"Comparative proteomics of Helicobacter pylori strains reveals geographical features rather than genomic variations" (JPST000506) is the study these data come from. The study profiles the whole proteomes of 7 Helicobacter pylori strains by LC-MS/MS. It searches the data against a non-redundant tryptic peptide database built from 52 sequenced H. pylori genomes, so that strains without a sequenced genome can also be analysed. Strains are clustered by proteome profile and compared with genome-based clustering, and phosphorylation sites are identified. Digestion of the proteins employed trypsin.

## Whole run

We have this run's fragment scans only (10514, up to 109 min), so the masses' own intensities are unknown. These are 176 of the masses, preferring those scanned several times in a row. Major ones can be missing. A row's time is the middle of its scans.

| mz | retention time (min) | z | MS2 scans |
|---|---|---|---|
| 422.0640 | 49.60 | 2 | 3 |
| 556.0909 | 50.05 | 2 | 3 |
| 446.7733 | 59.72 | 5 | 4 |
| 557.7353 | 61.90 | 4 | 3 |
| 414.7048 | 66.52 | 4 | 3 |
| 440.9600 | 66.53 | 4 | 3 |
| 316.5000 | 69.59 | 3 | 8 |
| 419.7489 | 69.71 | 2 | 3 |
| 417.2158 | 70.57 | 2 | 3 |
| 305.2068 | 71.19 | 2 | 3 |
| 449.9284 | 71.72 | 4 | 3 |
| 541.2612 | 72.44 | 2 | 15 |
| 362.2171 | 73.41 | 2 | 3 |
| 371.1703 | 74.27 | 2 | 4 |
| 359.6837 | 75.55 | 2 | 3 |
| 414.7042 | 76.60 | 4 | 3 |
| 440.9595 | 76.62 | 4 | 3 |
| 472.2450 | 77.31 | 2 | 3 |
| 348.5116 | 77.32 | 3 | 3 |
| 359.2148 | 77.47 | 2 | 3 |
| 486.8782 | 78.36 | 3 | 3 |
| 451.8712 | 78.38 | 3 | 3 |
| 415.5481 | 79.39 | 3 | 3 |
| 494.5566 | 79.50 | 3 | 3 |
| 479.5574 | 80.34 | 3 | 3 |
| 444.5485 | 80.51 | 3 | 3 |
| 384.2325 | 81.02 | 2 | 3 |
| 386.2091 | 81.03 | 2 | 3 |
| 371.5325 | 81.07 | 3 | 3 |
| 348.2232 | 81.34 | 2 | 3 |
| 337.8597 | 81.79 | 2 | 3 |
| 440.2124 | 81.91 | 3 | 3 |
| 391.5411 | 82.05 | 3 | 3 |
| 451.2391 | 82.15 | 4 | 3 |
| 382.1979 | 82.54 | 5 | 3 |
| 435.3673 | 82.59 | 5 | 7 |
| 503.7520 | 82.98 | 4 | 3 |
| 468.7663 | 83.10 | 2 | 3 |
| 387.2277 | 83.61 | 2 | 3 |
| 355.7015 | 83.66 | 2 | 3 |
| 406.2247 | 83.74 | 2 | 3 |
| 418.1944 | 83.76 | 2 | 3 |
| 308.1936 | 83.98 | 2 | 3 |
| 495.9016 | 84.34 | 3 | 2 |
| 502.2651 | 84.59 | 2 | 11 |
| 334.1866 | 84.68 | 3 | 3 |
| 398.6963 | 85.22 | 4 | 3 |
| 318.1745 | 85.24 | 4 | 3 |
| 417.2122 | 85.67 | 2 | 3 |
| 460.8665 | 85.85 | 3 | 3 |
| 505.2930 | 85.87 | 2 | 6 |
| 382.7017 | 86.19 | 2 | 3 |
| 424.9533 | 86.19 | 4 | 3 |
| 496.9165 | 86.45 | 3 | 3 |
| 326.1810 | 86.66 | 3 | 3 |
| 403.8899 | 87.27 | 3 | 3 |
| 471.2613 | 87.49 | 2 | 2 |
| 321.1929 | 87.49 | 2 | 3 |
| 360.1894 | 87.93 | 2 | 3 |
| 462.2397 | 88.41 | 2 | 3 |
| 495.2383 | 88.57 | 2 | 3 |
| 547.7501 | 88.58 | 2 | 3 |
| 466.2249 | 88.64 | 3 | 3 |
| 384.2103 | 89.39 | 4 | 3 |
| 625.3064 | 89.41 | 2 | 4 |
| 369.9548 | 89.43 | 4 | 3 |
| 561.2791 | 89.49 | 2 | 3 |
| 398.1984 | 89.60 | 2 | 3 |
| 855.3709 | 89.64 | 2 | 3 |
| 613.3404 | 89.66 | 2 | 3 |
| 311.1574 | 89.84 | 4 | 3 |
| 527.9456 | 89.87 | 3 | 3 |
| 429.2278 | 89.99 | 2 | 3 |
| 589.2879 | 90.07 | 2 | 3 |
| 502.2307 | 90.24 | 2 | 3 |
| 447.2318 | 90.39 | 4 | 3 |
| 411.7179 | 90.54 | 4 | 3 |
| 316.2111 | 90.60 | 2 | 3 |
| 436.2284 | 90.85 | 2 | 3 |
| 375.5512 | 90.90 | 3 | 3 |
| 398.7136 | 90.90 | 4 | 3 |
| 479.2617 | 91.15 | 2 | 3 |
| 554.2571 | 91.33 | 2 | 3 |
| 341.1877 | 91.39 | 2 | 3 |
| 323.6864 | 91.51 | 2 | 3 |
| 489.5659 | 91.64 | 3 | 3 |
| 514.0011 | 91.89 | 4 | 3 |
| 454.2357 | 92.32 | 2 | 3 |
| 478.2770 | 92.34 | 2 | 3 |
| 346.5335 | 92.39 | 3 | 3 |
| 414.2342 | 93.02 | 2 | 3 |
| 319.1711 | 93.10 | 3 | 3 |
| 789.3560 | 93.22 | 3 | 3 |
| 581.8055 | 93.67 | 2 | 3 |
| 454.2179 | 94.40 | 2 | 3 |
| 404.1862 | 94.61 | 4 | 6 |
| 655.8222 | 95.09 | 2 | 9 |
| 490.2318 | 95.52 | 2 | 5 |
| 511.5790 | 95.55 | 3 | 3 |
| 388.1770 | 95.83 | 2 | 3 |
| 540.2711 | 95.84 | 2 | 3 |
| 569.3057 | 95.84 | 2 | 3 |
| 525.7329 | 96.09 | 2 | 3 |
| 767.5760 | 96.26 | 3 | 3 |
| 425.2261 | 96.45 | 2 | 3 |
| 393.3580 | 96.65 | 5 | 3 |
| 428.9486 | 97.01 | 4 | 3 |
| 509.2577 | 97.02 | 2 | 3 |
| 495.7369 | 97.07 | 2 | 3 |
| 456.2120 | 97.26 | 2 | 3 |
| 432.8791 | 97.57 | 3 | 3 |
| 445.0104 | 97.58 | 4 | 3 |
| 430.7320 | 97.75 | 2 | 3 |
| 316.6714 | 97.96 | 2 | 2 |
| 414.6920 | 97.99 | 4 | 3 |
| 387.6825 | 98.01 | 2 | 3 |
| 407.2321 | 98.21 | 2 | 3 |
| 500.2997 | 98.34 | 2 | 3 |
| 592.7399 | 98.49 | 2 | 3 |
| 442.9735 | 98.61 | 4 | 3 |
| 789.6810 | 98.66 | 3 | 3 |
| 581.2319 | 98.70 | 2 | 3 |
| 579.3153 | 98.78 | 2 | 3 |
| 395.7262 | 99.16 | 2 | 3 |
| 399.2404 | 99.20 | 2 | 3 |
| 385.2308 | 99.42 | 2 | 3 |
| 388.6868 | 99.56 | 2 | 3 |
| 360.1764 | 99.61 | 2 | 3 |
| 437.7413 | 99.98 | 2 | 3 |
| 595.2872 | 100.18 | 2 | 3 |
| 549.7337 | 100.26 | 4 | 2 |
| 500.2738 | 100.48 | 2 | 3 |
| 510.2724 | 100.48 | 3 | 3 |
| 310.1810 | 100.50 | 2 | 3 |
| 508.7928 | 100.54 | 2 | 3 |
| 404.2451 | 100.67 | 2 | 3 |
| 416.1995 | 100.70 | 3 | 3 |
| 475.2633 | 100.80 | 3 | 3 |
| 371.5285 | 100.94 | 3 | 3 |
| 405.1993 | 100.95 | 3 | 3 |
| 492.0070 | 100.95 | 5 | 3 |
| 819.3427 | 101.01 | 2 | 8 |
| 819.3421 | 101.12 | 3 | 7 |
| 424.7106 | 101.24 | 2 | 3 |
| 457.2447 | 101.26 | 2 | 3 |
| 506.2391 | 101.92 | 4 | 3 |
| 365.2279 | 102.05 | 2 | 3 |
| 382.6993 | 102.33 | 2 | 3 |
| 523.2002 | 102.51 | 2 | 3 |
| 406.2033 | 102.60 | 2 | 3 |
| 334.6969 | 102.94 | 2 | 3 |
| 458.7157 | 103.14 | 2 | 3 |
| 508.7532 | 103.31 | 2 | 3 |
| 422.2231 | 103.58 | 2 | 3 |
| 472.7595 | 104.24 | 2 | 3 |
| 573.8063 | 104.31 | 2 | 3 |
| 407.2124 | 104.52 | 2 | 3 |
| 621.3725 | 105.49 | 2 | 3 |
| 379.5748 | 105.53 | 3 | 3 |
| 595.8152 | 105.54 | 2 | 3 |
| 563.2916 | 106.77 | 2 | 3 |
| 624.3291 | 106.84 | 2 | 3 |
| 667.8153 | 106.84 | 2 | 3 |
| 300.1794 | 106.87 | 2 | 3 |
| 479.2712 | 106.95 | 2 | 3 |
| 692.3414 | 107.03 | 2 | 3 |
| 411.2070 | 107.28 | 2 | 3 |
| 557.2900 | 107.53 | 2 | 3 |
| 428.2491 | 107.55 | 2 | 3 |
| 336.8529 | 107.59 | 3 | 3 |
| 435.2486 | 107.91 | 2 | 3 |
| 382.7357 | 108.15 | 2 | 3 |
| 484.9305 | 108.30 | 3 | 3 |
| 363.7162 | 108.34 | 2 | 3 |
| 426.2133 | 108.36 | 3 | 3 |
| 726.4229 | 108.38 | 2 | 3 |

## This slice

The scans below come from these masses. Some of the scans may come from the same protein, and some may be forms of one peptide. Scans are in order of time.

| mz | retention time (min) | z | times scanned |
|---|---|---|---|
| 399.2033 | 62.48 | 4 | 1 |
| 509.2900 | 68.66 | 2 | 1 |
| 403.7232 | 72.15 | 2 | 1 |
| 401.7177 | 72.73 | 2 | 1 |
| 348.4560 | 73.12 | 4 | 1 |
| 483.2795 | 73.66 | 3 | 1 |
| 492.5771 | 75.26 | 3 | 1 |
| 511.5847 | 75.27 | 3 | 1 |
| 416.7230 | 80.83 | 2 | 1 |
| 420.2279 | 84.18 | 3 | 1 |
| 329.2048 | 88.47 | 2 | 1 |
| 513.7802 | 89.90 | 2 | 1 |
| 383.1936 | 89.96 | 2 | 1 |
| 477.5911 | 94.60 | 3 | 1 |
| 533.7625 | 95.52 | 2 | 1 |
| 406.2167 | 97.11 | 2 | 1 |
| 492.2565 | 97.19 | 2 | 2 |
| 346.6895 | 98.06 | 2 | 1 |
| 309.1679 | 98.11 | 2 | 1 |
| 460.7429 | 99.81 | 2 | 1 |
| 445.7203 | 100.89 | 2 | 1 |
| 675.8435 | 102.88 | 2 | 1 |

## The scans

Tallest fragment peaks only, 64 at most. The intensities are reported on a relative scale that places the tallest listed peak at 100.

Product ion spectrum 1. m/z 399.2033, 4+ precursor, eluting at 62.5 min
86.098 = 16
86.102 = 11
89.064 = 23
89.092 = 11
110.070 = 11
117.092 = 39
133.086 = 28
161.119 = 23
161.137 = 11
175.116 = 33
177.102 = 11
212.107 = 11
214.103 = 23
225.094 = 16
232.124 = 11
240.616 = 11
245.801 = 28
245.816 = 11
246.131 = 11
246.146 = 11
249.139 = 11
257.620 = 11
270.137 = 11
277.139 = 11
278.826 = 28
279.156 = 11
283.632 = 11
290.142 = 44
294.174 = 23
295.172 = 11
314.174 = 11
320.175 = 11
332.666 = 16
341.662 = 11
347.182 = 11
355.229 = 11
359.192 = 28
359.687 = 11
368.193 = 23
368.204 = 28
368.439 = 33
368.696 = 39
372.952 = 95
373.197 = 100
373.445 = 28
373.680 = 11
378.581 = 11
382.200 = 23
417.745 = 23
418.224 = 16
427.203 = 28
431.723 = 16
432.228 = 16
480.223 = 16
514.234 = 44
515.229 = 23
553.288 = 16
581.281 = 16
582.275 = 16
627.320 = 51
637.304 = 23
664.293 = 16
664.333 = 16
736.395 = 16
Fragment matches: -
Best match: unknown

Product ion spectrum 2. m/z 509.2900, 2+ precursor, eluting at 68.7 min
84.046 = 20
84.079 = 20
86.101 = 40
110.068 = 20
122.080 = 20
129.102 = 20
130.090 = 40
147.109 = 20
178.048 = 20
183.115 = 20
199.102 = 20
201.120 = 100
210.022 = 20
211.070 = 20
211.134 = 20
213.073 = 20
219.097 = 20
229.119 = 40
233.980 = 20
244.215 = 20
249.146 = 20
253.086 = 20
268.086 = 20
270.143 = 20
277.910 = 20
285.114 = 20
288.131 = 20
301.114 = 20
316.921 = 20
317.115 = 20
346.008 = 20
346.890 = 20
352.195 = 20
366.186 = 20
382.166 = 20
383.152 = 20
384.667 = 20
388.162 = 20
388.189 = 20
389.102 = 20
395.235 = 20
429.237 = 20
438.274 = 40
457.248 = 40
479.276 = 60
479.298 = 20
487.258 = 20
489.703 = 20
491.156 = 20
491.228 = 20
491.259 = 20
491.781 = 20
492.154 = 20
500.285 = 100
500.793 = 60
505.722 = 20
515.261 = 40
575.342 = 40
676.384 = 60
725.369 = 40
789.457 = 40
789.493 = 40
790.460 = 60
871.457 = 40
Fragment matches:
147.109	y1 +K
438.274	y3 +YK
575.342	y4 +H
676.384	y5 +T
789.457	y6 +I
395.235	y6++
229.119	b2 +EV
871.457	b7
129.102	y1-H2O
130.090	y1-NH3
725.369	b6-H2O
201.120	a2
500.285	precursor-H2O++
500.793	precursor-NH3++
352.195	int ITH
515.261	int ITHY
84.046	imm(E-H2O)
84.079	imm(K-NH3)
Best match: EVITHYKK
Estimated confidence: 85%
Alternatives: other (confidence 15%)
Source protein: Serine--tRNA ligase (serS, P56458)

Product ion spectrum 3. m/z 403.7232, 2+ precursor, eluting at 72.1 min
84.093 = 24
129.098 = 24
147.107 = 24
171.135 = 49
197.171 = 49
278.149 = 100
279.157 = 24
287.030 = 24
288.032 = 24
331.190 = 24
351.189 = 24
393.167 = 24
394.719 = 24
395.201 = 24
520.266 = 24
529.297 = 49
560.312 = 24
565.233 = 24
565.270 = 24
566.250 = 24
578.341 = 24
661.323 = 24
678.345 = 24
Fragment matches:
147.107	y1 +K
278.149	y2 +M
393.167	y3 +D
565.270	y5 +TA
678.345	y6 +I
529.297	b5
129.098	y1-H2O
661.323	y6-NH3
394.719	precursor-H2O++
395.201	precursor-NH3++
279.157	y2 M+1
Best match: KITADMK
Estimated confidence: 99%
Source protein: Cytochrome-c oxidase, cbb3-type subunit II (ccoO, A0A496JFL0)

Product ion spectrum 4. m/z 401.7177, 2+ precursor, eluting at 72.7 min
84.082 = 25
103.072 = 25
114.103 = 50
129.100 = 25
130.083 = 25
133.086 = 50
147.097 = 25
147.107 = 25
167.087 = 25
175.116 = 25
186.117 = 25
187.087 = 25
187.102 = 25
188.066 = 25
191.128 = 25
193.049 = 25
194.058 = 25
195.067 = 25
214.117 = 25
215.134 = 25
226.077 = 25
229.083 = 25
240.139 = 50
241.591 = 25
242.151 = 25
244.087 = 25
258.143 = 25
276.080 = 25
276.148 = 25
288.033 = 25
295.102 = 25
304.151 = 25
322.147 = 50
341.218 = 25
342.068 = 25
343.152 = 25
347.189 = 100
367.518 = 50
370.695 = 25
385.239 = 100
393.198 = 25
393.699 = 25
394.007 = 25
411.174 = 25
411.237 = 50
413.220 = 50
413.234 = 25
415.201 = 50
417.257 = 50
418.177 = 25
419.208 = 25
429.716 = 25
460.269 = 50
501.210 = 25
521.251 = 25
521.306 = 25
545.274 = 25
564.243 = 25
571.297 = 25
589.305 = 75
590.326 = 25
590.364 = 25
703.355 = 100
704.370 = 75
Fragment matches:
147.107	y1 +K
276.148	y2 +E
347.189	y3 +A
460.269	y4 +I
589.305	y5 +E
703.355	y6 +N
214.117	b2 +VN
343.152	b3 +E
129.100	y1-H2O
130.083	y1-NH3
258.143	y2-H2O
571.297	y5-H2O
186.117	a2
393.198	precursor-NH3++
84.082	imm(K-NH3)
393.699	precursor-NH3++ M+1
704.370	y6 M+1
Best match: VNEIAEK
Estimated confidence: 99%
Source protein: Sodium:calcium antiporter (BB468_04475, A0AB36S3F7)

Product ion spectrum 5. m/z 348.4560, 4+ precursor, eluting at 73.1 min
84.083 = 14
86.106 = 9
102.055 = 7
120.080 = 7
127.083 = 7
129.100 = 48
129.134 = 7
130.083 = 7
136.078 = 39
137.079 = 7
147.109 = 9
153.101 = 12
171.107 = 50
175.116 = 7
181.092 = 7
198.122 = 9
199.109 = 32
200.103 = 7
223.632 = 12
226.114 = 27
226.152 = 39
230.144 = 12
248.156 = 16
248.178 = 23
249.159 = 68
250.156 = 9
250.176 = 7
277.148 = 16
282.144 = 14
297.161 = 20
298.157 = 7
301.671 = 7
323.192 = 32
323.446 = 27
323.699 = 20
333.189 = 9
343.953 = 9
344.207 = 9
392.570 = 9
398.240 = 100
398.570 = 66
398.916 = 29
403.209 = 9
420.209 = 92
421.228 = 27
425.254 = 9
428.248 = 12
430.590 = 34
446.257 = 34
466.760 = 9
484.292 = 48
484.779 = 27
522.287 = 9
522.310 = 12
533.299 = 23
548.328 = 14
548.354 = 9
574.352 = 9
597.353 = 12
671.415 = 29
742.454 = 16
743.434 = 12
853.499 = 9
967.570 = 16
Fragment matches:
147.109	y1 +K
248.156	y2 +T
446.257	y4 +PT
223.632	y4++
574.352	y5 +K
671.415	y6 +P
742.454	y7 +A
967.570	y9 +PQ
484.292	y9++
323.192	y9+++
548.328	y10++ +K
398.240	y11+++ +P
430.590	y12+++ +P
199.109	b2 +TP
129.100	y1-H2O
130.083	y1-NH3
230.144	y2-H2O
428.248	y4-H2O
853.499	y8-NH3
181.092	b2-H2O
171.107	a2
343.953	precursor-H2O++++
344.207	precursor-NH3++++
425.254	int KPQA
522.310	int PKPQA
84.083	imm(K-NH3)
398.570	y11+++ M+1
Best match: TPPKPQAPKPTTK
Estimated confidence: 99%
Source protein: Iron-sulfur cluster carrier protein (mrp, O24999)

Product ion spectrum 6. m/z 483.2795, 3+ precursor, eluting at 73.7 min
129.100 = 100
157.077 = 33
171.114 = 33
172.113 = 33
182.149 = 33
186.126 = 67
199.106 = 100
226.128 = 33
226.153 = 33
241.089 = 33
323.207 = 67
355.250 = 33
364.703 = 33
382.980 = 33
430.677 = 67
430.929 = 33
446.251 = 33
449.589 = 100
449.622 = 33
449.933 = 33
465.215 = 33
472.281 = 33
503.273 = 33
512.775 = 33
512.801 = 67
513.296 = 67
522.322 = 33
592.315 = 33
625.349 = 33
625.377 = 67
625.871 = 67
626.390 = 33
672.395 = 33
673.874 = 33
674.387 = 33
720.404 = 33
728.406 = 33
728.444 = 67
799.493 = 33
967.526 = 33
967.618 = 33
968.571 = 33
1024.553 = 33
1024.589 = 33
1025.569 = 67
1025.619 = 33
Relative to scan 5, the neutral mass is about 57.02 Da heavier. The peaks in common include that scan's b2 and y4. Moved by the same mass, divided by the ion's charge: scan 5's y6 to 728.444, y7 to 799.493, y9 to 1024.589, y9++ to 512.801.
Fragment matches:
446.251	y4
728.444	y6 +PK[+57.0215]
799.493	y7 +A
1024.589	y9 +PQ
512.801	y9++
625.377	y11++ +PK
673.874	y12++ +P
199.106	b2 +TP
720.404	b7
592.315	b11-NH3++
171.114	a2
323.207	int PPK
513.296	y9++ M+1
625.871	y11++ M+1
674.387	y12++ M+1
Best match: TPPKPQAPK[+57.0215]PTTK
Estimated confidence: 50%
Alternatives: TPPKPQAPKPTTK[+57.0215] (confidence 20%); other (confidence 30%)
The doubt is over which residue is modified.
Source protein: Iron-sulfur cluster carrier protein (mrp, O24999), if the peptide is right

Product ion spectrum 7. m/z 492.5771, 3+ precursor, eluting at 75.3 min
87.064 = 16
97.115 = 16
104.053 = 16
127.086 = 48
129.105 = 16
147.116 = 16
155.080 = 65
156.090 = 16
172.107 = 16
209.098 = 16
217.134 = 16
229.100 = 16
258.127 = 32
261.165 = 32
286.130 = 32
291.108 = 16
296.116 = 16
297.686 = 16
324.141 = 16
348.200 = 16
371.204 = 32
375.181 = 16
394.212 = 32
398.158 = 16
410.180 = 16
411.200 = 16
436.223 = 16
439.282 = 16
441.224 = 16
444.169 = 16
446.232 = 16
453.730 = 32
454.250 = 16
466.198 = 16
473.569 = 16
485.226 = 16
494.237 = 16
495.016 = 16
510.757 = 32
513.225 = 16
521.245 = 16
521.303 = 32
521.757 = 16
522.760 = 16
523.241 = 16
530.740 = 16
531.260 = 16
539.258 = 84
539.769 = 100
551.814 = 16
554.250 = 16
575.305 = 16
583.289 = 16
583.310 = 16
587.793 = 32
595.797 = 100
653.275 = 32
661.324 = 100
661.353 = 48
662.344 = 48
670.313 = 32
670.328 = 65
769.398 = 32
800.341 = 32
Fragment matches:
147.116	y1 +K
261.165	y2 +N
446.232	y4 +AN
583.289	y5 +H
670.328	y6 +S
769.398	y7 +V
453.730	y8++ +H
510.757	y9++ +N
539.258	y10++ +G
595.797	y11++ +I
661.324	y12++ +M
441.224	y12+++
473.569	y13+++ +P
155.080	b2 +GP
286.130	b3 +M
129.105	y1-H2O
653.275	y6-NH3
530.740	y10-NH3++
127.086	a2
258.127	a3
229.100	int PM
410.180	int SHAN
104.053	imm(M)
539.769	y10++ M+1
Best match: GPMIGNHVSHANNK
Estimated confidence: 99%
Source protein: Large ribosomal subunit protein bL28 (rpmB, P66142)

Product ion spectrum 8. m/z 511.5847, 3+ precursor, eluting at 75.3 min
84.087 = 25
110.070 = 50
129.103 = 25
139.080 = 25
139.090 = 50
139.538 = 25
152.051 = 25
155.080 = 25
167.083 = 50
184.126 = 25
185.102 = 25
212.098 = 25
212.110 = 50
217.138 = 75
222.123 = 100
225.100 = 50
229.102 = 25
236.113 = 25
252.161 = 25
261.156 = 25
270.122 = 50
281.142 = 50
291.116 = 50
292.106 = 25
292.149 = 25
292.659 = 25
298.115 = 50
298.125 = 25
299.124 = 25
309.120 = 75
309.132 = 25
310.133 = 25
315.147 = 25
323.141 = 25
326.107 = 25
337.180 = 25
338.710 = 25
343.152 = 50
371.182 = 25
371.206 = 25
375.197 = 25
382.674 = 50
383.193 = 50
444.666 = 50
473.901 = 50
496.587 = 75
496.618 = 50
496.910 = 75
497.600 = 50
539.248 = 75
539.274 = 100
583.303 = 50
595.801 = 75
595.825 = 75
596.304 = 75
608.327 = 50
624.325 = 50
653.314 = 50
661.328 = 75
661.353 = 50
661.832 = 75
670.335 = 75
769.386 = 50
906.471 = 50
Against scan 7, the neutral mass is about 57.02 Da heavier. The peaks in common include that scan's y5, y6, y7, y11++ and y12++. Moved by the same mass, divided by the ion's charge: that scan's b2 to 212.098, b3 to 343.152, y9++ to 539.274 (y10++ here).
Fragment matches:
261.156	y2 +NK
375.197	y3 +N
583.303	y5 +HA
292.149	y5++
670.335	y6 +S
769.386	y7 +V
906.471	y8 +H
539.274	y10++ +GN
595.801	y11++ +I
661.328	y12++ +M
212.098	b2 +[+57.0215]-GP
343.152	b3 +M
382.674	b7++
129.103	y1-H2O
653.314	y6-NH3
315.147	a3
309.132	int GNH
323.141	int HAN
110.070	imm(H)
596.304	y11++ M+1
661.832	y12++ M+1
Best match: [+57.0215]-GPMIGNHVSHANNK
Estimated confidence: 65%
Alternatives: other (confidence 35%)
Source protein: Large ribosomal subunit protein bL28 (rpmB, P66142), if the peptide is right

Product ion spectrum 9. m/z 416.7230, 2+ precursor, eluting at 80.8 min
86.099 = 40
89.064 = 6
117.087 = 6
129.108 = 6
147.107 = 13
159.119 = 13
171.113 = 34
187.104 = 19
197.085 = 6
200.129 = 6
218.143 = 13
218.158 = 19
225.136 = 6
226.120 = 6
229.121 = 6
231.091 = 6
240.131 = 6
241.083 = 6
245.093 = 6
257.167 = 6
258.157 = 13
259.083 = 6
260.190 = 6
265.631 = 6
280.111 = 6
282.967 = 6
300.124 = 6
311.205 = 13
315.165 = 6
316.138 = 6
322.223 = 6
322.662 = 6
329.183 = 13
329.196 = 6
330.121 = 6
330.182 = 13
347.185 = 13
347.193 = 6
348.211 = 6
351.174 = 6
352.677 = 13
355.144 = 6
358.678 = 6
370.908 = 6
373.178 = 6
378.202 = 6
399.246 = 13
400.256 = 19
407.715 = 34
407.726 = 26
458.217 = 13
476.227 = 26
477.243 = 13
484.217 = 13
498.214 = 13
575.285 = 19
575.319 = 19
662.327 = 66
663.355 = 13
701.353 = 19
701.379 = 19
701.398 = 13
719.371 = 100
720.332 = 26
Fragment matches:
147.107	y1 +K
218.143	y2 +A
347.193	y3 +E
476.227	y4 +E
575.319	y5 +V
662.327	y6 +S
719.371	y7 +G
171.113	b2 +LG
329.183	y3-H2O
458.217	y4-H2O
322.662	y6-H2O++
701.353	y7-H2O
351.174	y7-H2O++
240.131	b3-H2O
407.715	precursor-H2O++
187.104	int SV
229.121	int VE
86.099	imm(L/I)
Best match: LGSVEEAK
Estimated confidence: 99%
Source protein: Cytochrome-c oxidase, cbb3-type subunit II (ccoO, A0A496JFL0)

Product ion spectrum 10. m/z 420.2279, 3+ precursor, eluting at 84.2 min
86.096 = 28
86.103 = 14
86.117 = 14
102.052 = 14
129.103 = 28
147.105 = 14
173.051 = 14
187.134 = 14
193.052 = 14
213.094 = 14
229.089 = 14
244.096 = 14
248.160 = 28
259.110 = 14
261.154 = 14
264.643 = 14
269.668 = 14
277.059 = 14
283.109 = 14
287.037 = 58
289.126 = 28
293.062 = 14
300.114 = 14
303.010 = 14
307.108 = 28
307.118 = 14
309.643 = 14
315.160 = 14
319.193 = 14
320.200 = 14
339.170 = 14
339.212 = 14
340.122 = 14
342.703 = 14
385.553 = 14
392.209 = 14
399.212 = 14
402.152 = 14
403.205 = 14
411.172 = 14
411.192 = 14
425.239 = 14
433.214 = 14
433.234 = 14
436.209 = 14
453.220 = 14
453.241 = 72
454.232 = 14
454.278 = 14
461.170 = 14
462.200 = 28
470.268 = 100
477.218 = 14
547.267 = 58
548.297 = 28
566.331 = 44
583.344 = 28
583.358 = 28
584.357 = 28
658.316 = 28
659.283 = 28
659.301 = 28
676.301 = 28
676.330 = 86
Fragment matches:
248.160	y2 +TK
319.193	y3 +A
433.234	y4 +N
547.267	y5 +N
676.330	y6 +E
470.268	b4
583.358	b5 +L
129.103	y1-H2O
658.316	y6-H2O
659.301	y6-NH3
339.212	b3-NH3
453.241	b4-NH3
566.331	b5-NH3
86.096	imm(L/I)
102.052	imm(E)
Best match: KLNNLENNATK
Estimated confidence: 99%
Source protein: Ferrochelatase (hemH, P56107)

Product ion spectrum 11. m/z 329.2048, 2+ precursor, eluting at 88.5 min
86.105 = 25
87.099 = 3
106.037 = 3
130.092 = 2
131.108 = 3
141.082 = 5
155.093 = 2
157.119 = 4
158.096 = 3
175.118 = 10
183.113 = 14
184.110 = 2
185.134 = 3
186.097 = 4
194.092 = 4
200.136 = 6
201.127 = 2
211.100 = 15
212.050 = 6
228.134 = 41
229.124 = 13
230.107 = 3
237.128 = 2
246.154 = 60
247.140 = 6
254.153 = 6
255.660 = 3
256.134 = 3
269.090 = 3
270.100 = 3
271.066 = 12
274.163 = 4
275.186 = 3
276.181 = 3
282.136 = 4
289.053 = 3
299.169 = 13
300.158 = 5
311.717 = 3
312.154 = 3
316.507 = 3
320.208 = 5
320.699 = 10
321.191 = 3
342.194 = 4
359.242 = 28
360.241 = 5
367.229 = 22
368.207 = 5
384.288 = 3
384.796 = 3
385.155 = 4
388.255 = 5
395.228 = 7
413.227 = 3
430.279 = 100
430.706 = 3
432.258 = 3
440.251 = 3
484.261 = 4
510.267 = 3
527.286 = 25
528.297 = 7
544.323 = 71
Fragment matches:
175.118	y1 +R
246.154	y2 +A
359.242	y3 +I
430.279	y4 +A
544.323	y6 +GG
228.134	b3 +LGG
299.169	b4 +A
158.096	y1-NH3
229.124	y2-NH3
527.286	y6-NH3
200.136	a3
320.208	precursor-H2O++
320.699	precursor-NH3++
360.241	y3 M+1
528.297	y6-NH3 M+1
Best match: LGGAIAR
Estimated confidence: 95%
Source protein: DdrB-like domain-containing protein (BCM300_00507, A0A238GUI5)

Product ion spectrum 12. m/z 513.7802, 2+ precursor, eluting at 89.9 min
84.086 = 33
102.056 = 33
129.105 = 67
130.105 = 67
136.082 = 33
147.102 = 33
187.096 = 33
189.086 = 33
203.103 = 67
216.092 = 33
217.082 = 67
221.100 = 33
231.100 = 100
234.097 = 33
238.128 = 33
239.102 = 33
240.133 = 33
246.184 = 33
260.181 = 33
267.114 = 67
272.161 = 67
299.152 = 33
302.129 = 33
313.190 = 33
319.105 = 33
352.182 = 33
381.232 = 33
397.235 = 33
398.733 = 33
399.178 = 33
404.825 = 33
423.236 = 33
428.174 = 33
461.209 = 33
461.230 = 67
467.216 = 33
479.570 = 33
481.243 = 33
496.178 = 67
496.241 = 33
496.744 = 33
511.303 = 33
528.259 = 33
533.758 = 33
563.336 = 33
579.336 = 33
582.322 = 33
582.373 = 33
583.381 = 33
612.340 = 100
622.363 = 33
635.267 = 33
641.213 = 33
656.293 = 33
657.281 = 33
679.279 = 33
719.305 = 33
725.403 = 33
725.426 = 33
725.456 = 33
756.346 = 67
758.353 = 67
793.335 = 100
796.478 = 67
Fragment matches:
511.303	y4
612.340	y5 +T
725.426	y6 +L
796.478	y7 +A
398.733	y7++
231.100	b2 +TE
302.129	b3 +A
203.103	a2
102.056	imm(E)
Best match: TEALTHNIK
Estimated confidence: 99%
Source protein: Flagellar hook-associated protein 1 (B0X41_06555, A0AB36KAS1)

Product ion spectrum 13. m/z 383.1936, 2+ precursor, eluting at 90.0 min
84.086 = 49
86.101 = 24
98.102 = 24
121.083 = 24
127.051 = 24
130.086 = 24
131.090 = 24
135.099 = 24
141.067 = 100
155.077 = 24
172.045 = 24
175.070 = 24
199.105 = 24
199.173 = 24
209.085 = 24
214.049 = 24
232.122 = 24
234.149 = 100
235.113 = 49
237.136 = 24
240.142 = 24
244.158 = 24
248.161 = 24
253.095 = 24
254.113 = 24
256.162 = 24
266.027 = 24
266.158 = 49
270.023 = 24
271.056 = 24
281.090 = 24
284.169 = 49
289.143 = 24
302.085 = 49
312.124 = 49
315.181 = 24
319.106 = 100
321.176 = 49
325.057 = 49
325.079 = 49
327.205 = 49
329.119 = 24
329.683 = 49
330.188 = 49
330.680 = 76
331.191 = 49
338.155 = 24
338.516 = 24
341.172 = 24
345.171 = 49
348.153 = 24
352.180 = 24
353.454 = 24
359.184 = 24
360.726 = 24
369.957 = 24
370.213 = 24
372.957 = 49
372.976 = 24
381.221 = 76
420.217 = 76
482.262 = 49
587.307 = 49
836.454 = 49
Fragment matches: -
Best match: unidentified

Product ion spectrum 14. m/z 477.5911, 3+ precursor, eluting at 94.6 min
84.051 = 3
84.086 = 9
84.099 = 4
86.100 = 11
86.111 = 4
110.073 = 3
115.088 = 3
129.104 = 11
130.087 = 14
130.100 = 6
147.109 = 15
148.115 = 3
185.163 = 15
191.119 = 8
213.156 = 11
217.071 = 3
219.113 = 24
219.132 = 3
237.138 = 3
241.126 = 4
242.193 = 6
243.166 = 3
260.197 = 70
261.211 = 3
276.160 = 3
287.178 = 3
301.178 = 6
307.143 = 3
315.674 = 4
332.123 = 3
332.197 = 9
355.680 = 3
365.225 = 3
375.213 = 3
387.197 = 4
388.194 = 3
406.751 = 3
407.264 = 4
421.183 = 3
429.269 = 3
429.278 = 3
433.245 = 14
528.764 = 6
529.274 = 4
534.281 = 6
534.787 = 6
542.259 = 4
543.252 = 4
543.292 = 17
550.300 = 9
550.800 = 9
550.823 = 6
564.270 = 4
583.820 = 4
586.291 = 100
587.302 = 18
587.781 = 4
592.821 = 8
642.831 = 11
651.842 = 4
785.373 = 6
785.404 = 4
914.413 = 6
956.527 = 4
Fragment matches:
147.109	y1 +K
260.197	y2 +I
375.213	y3 +D
587.302	y10++
387.197	b3 +TRE
315.674	b5++ +SR
528.764	b9++
586.291	b10++ +D
642.831	b11++ +I
129.104	y1-H2O
130.087	y1-NH3
243.166	y2-NH3
241.126	b2-NH3
355.680	b6-NH3++
529.274	int RESR
148.115	y1 M+1
Best match: TRESRPISEDIK
Estimated confidence: 99%
Source protein: a variant or close relative of DNA gyrase subunit B (gyrB, P55992)

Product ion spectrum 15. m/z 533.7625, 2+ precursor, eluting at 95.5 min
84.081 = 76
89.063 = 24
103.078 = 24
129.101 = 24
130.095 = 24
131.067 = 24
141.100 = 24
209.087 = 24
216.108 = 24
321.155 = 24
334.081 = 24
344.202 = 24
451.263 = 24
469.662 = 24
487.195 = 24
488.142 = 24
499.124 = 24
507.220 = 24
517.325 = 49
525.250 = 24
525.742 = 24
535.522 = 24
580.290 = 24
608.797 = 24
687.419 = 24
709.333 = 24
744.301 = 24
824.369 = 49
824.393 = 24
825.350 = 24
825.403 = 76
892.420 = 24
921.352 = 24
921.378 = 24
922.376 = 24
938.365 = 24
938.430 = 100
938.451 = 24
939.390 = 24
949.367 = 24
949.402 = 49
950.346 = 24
Fragment matches:
451.263	y3 +LYR
580.290	y4 +E
709.333	y5 +E
824.369	y6 +D
938.430	y7 +N
487.195	b4
892.420	b7 +ELY
321.155	y2-NH3
921.378	y7-NH3
525.250	precursor-NH3++
84.081	imm(K-NH3)
922.376	y7-NH3 M+1
Best match: KNDEELYR
Estimated confidence: 99%
Source protein: Helicase (B0X64_05900, A0A2A6TV99)

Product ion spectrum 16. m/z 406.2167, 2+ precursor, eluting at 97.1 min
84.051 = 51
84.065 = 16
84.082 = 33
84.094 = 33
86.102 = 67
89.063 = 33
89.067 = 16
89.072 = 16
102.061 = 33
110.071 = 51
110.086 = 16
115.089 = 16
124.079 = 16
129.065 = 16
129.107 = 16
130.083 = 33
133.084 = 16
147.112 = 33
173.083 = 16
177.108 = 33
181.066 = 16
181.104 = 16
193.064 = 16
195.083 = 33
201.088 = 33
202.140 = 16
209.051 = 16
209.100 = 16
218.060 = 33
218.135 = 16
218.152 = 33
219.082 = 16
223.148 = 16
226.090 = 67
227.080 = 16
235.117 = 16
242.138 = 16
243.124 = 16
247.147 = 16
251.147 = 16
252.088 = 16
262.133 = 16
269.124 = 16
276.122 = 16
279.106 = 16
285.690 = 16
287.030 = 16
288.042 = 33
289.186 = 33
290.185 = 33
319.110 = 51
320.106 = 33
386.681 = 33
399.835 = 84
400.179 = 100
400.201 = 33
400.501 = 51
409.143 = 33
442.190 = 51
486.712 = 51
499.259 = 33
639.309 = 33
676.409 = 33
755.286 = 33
Fragment matches:
147.112	y1 +K
195.083	b2 +GH
130.083	y1-NH3
84.082	imm(K-NH3)
110.071	imm(H)
Best match: GHEIVEK
Estimated confidence: 30%
Alternatives: other (confidence 70%)
Source protein: Glutamyl-tRNA(Gln) amidotransferase subunit A (gatA, P56114), if the peptide is right

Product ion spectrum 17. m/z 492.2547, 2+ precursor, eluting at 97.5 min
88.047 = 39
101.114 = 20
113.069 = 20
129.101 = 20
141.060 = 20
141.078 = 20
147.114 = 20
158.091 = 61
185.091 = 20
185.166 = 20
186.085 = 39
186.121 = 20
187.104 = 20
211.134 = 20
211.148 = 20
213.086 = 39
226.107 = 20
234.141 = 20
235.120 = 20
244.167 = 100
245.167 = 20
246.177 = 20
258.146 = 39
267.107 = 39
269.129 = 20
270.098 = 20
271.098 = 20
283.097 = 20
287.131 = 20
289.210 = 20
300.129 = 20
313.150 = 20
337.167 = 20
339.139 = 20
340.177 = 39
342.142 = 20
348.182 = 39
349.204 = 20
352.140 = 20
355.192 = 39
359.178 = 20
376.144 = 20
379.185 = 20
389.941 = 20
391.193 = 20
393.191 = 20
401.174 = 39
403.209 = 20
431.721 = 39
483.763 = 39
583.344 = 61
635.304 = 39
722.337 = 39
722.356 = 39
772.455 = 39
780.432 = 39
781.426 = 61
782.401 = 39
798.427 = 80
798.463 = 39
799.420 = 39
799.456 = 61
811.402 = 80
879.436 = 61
Fragment matches:
147.114	y1 +K
244.167	y2 +P
583.344	y5 +PLE
798.427	y7 +NT
186.085	b2 +NA
300.129	b3 +N
401.174	b4 +T
129.101	y1-H2O
355.192	y3-H2O
780.432	y7-H2O
781.426	y7-NH3
391.193	y7-NH3++
283.097	b3-NH3
722.356	b7-H2O
158.091	a2
483.763	precursor-NH3++
287.131	int ANT
313.150	int NTP
245.167	y2 M+1
799.420	y7 M+1
Best match: NANTPLEPK
Estimated confidence: 90%
Source protein: Campylobacter invasion antigen D C-terminal domain-containing protein (HPATCC43504_00360, A0AAD1DDQ7)

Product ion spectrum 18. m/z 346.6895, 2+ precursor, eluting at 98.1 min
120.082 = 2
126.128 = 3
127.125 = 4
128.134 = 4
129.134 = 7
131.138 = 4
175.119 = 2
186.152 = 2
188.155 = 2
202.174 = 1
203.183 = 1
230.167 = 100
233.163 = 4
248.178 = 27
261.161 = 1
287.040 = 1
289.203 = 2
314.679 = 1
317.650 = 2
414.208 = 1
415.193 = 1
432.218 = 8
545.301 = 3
Fragment matches:
261.161	y2 +NK
432.218	b5
414.208	b5-H2O
120.082	imm(F)
Best match: IGFGGNK
Estimated confidence: 45%
Alternatives: other (confidence 55%)
Source protein: ATP-binding protein (BB413_01760, A0A2A6XG04), if the peptide is right

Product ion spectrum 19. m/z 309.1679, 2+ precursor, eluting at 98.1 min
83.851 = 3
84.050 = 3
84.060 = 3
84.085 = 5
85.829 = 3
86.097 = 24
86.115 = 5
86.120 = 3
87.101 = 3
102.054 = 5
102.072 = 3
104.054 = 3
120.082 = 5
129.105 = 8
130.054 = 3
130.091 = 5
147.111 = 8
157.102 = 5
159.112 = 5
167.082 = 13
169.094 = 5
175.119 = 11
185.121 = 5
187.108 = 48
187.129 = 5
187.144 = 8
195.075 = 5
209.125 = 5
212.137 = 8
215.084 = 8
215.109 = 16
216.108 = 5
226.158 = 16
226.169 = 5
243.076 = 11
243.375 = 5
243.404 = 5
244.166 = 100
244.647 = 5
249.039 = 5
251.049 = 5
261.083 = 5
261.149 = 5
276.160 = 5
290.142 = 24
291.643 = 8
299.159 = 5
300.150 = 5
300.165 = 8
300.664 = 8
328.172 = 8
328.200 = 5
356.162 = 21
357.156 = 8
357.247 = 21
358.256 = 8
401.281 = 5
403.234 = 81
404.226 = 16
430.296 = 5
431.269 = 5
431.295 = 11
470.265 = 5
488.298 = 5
Fragment matches: -
Best match: unidentified

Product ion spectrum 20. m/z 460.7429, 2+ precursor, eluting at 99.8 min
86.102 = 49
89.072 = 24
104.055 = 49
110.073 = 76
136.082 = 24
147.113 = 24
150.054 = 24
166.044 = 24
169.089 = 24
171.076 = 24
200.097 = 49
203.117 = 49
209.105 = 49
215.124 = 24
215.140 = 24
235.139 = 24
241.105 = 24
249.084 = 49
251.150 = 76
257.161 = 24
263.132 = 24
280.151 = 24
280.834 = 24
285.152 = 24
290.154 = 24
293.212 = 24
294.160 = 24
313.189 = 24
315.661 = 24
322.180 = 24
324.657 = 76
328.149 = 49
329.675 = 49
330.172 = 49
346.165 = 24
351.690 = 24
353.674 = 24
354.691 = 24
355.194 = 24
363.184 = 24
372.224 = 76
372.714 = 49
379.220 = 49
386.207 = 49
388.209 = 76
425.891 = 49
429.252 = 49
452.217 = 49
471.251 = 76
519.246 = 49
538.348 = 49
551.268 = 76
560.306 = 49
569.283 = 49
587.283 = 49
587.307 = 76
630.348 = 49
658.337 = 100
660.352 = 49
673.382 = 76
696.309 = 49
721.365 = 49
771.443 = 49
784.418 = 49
Fragment matches:
150.054	y1 +M
263.132	y2 +I
471.251	y4 +HA
721.365	y6 +LH
200.097	b2 +AQ
313.189	b3 +L
587.307	b5 +HH
294.160	b5++
658.337	b6 +A
329.675	b6++
771.443	b7 +I
386.207	b7++
569.283	b5-H2O
285.152	b5-H2O++
630.348	a6
452.217	precursor-NH3++
346.165	int HHA
388.209	int LHH
104.055	imm(M)
110.073	imm(H)
Best match: AQLHHAIM
Estimated confidence: 99%
Source protein: 2-oxoacid:ferredoxin oxidoreductase subunit alpha (RGC53_05220, A0A293SDE7)

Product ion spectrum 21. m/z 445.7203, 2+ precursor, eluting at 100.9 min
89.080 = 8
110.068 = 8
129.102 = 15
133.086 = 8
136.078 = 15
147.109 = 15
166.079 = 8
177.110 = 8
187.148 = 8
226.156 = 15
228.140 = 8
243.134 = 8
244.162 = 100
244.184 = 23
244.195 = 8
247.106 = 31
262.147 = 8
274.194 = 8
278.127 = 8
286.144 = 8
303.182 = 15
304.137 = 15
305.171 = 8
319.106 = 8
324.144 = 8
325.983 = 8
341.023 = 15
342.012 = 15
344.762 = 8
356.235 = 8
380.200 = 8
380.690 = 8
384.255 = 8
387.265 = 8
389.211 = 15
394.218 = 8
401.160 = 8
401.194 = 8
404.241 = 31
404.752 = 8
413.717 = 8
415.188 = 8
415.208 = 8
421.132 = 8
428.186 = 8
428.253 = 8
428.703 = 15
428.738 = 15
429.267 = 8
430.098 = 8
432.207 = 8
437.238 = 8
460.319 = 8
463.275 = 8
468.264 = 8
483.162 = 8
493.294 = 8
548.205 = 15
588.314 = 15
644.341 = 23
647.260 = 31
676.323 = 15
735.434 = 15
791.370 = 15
Fragment matches:
147.109	y1 +K
244.162	y2 +P
644.341	y6
791.370	y7 +M[+15.9949]
247.106	b2 +VM[+15.9949]
304.137	b3 +G
647.260	b6 +LDD
129.102	y1-H2O
226.156	y2-H2O
413.717	precursor-CH4SO++
401.160	int GLDD
Best match: VM[+15.9949]GLDDPK
Estimated confidence: 99%
Source protein: Tryptophan--tRNA ligase (trpS, A0AAE7P6T2)

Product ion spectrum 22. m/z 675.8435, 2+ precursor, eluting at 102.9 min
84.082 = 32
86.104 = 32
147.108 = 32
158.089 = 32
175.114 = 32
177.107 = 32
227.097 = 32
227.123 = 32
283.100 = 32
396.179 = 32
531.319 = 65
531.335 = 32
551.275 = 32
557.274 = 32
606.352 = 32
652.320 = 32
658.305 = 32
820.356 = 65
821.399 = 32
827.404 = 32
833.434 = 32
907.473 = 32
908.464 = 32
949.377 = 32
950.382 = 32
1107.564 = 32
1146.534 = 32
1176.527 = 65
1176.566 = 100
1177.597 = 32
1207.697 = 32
Fragment matches:
175.114	y1 +R
531.319	y4 +EVK
907.473	y8
1107.564	y10 +AE
820.356	b8
949.377	b9 +E
1176.566	b11 +VK
158.089	y1-NH3
833.434	y7-NH3
227.123	b2-NH3
84.082	imm(K-NH3)
908.464	y8 M+1
950.382	b9 M+1
Best match: SRAEGFGDEVKR
Estimated confidence: 90%
Source protein: a variant or close relative of Glutamyl-tRNA(Gln) amidotransferase subunit A (gatA, P56114)

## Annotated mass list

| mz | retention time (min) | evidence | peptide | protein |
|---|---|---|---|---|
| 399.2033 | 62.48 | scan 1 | unknown | - |
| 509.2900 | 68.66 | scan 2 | EVITHYKK | serS |
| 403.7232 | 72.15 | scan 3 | KITADMK | ccoO |
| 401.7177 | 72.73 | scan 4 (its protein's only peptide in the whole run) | VNEIAEK | Sodium:calcium antiporter (A0AB36S3F7) (rests on one peptide) |
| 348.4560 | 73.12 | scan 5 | TPPKPQAPKPTTK | mrp |
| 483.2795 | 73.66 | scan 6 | TPPKPQAPK[+57.0215]PTTK (uncertain) | mrp, if the peptide is right |
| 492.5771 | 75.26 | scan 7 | GPMIGNHVSHANNK | rpmB |
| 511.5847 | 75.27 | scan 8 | [+57.0215]-GPMIGNHVSHANNK (uncertain) | rpmB, if the peptide is right |
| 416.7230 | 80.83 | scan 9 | LGSVEEAK | ccoO |
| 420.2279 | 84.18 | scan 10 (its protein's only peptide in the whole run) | KLNNLENNATK | hemH (rests on one peptide) |
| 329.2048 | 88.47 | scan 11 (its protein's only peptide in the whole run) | LGGAIAR | DdrB-like domain-containing protein (A0A238GUI5) (rests on one peptide) |
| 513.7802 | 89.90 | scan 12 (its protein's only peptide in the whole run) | TEALTHNIK | Flagellar hook-associated protein 1 (A0AB36KAS1) (rests on one peptide) |
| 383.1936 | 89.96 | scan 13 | unknown | - |
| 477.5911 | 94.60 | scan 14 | TRESRPISEDIK | a variant or close relative of gyrB |
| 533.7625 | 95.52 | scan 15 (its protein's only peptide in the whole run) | KNDEELYR | Helicase (A0A2A6TV99) (rests on one peptide) |
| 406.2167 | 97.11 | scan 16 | GHEIVEK (only a guess) | gatA, if the peptide is right |
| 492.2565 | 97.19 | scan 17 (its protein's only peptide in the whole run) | NANTPLEPK | Campylobacter invasion antigen D C-terminal domain-containing protein (A0AAD1DDQ7) (rests on one peptide) |
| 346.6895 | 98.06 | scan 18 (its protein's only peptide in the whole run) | IGFGGNK (only a guess) | ATP-binding protein (A0A2A6XG04), if the peptide is right (rests on one peptide) |
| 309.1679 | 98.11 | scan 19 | unknown | - |
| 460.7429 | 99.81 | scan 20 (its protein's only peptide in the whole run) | AQLHHAIM | 2-oxoacid:ferredoxin oxidoreductase subunit alpha (A0A293SDE7) (rests on one peptide) |
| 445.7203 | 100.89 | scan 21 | VM[+15.9949]GLDDPK | trpS |
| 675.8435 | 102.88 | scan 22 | SRAEGFGDEVKR | a variant or close relative of gatA |

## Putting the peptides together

- Scans 3 and 9: 2 peptides of Cytochrome-c oxidase, cbb3-type subunit II (ccoO, A0A496JFL0). These scans cover residues 172-179 and 188-194 of its 232 residues.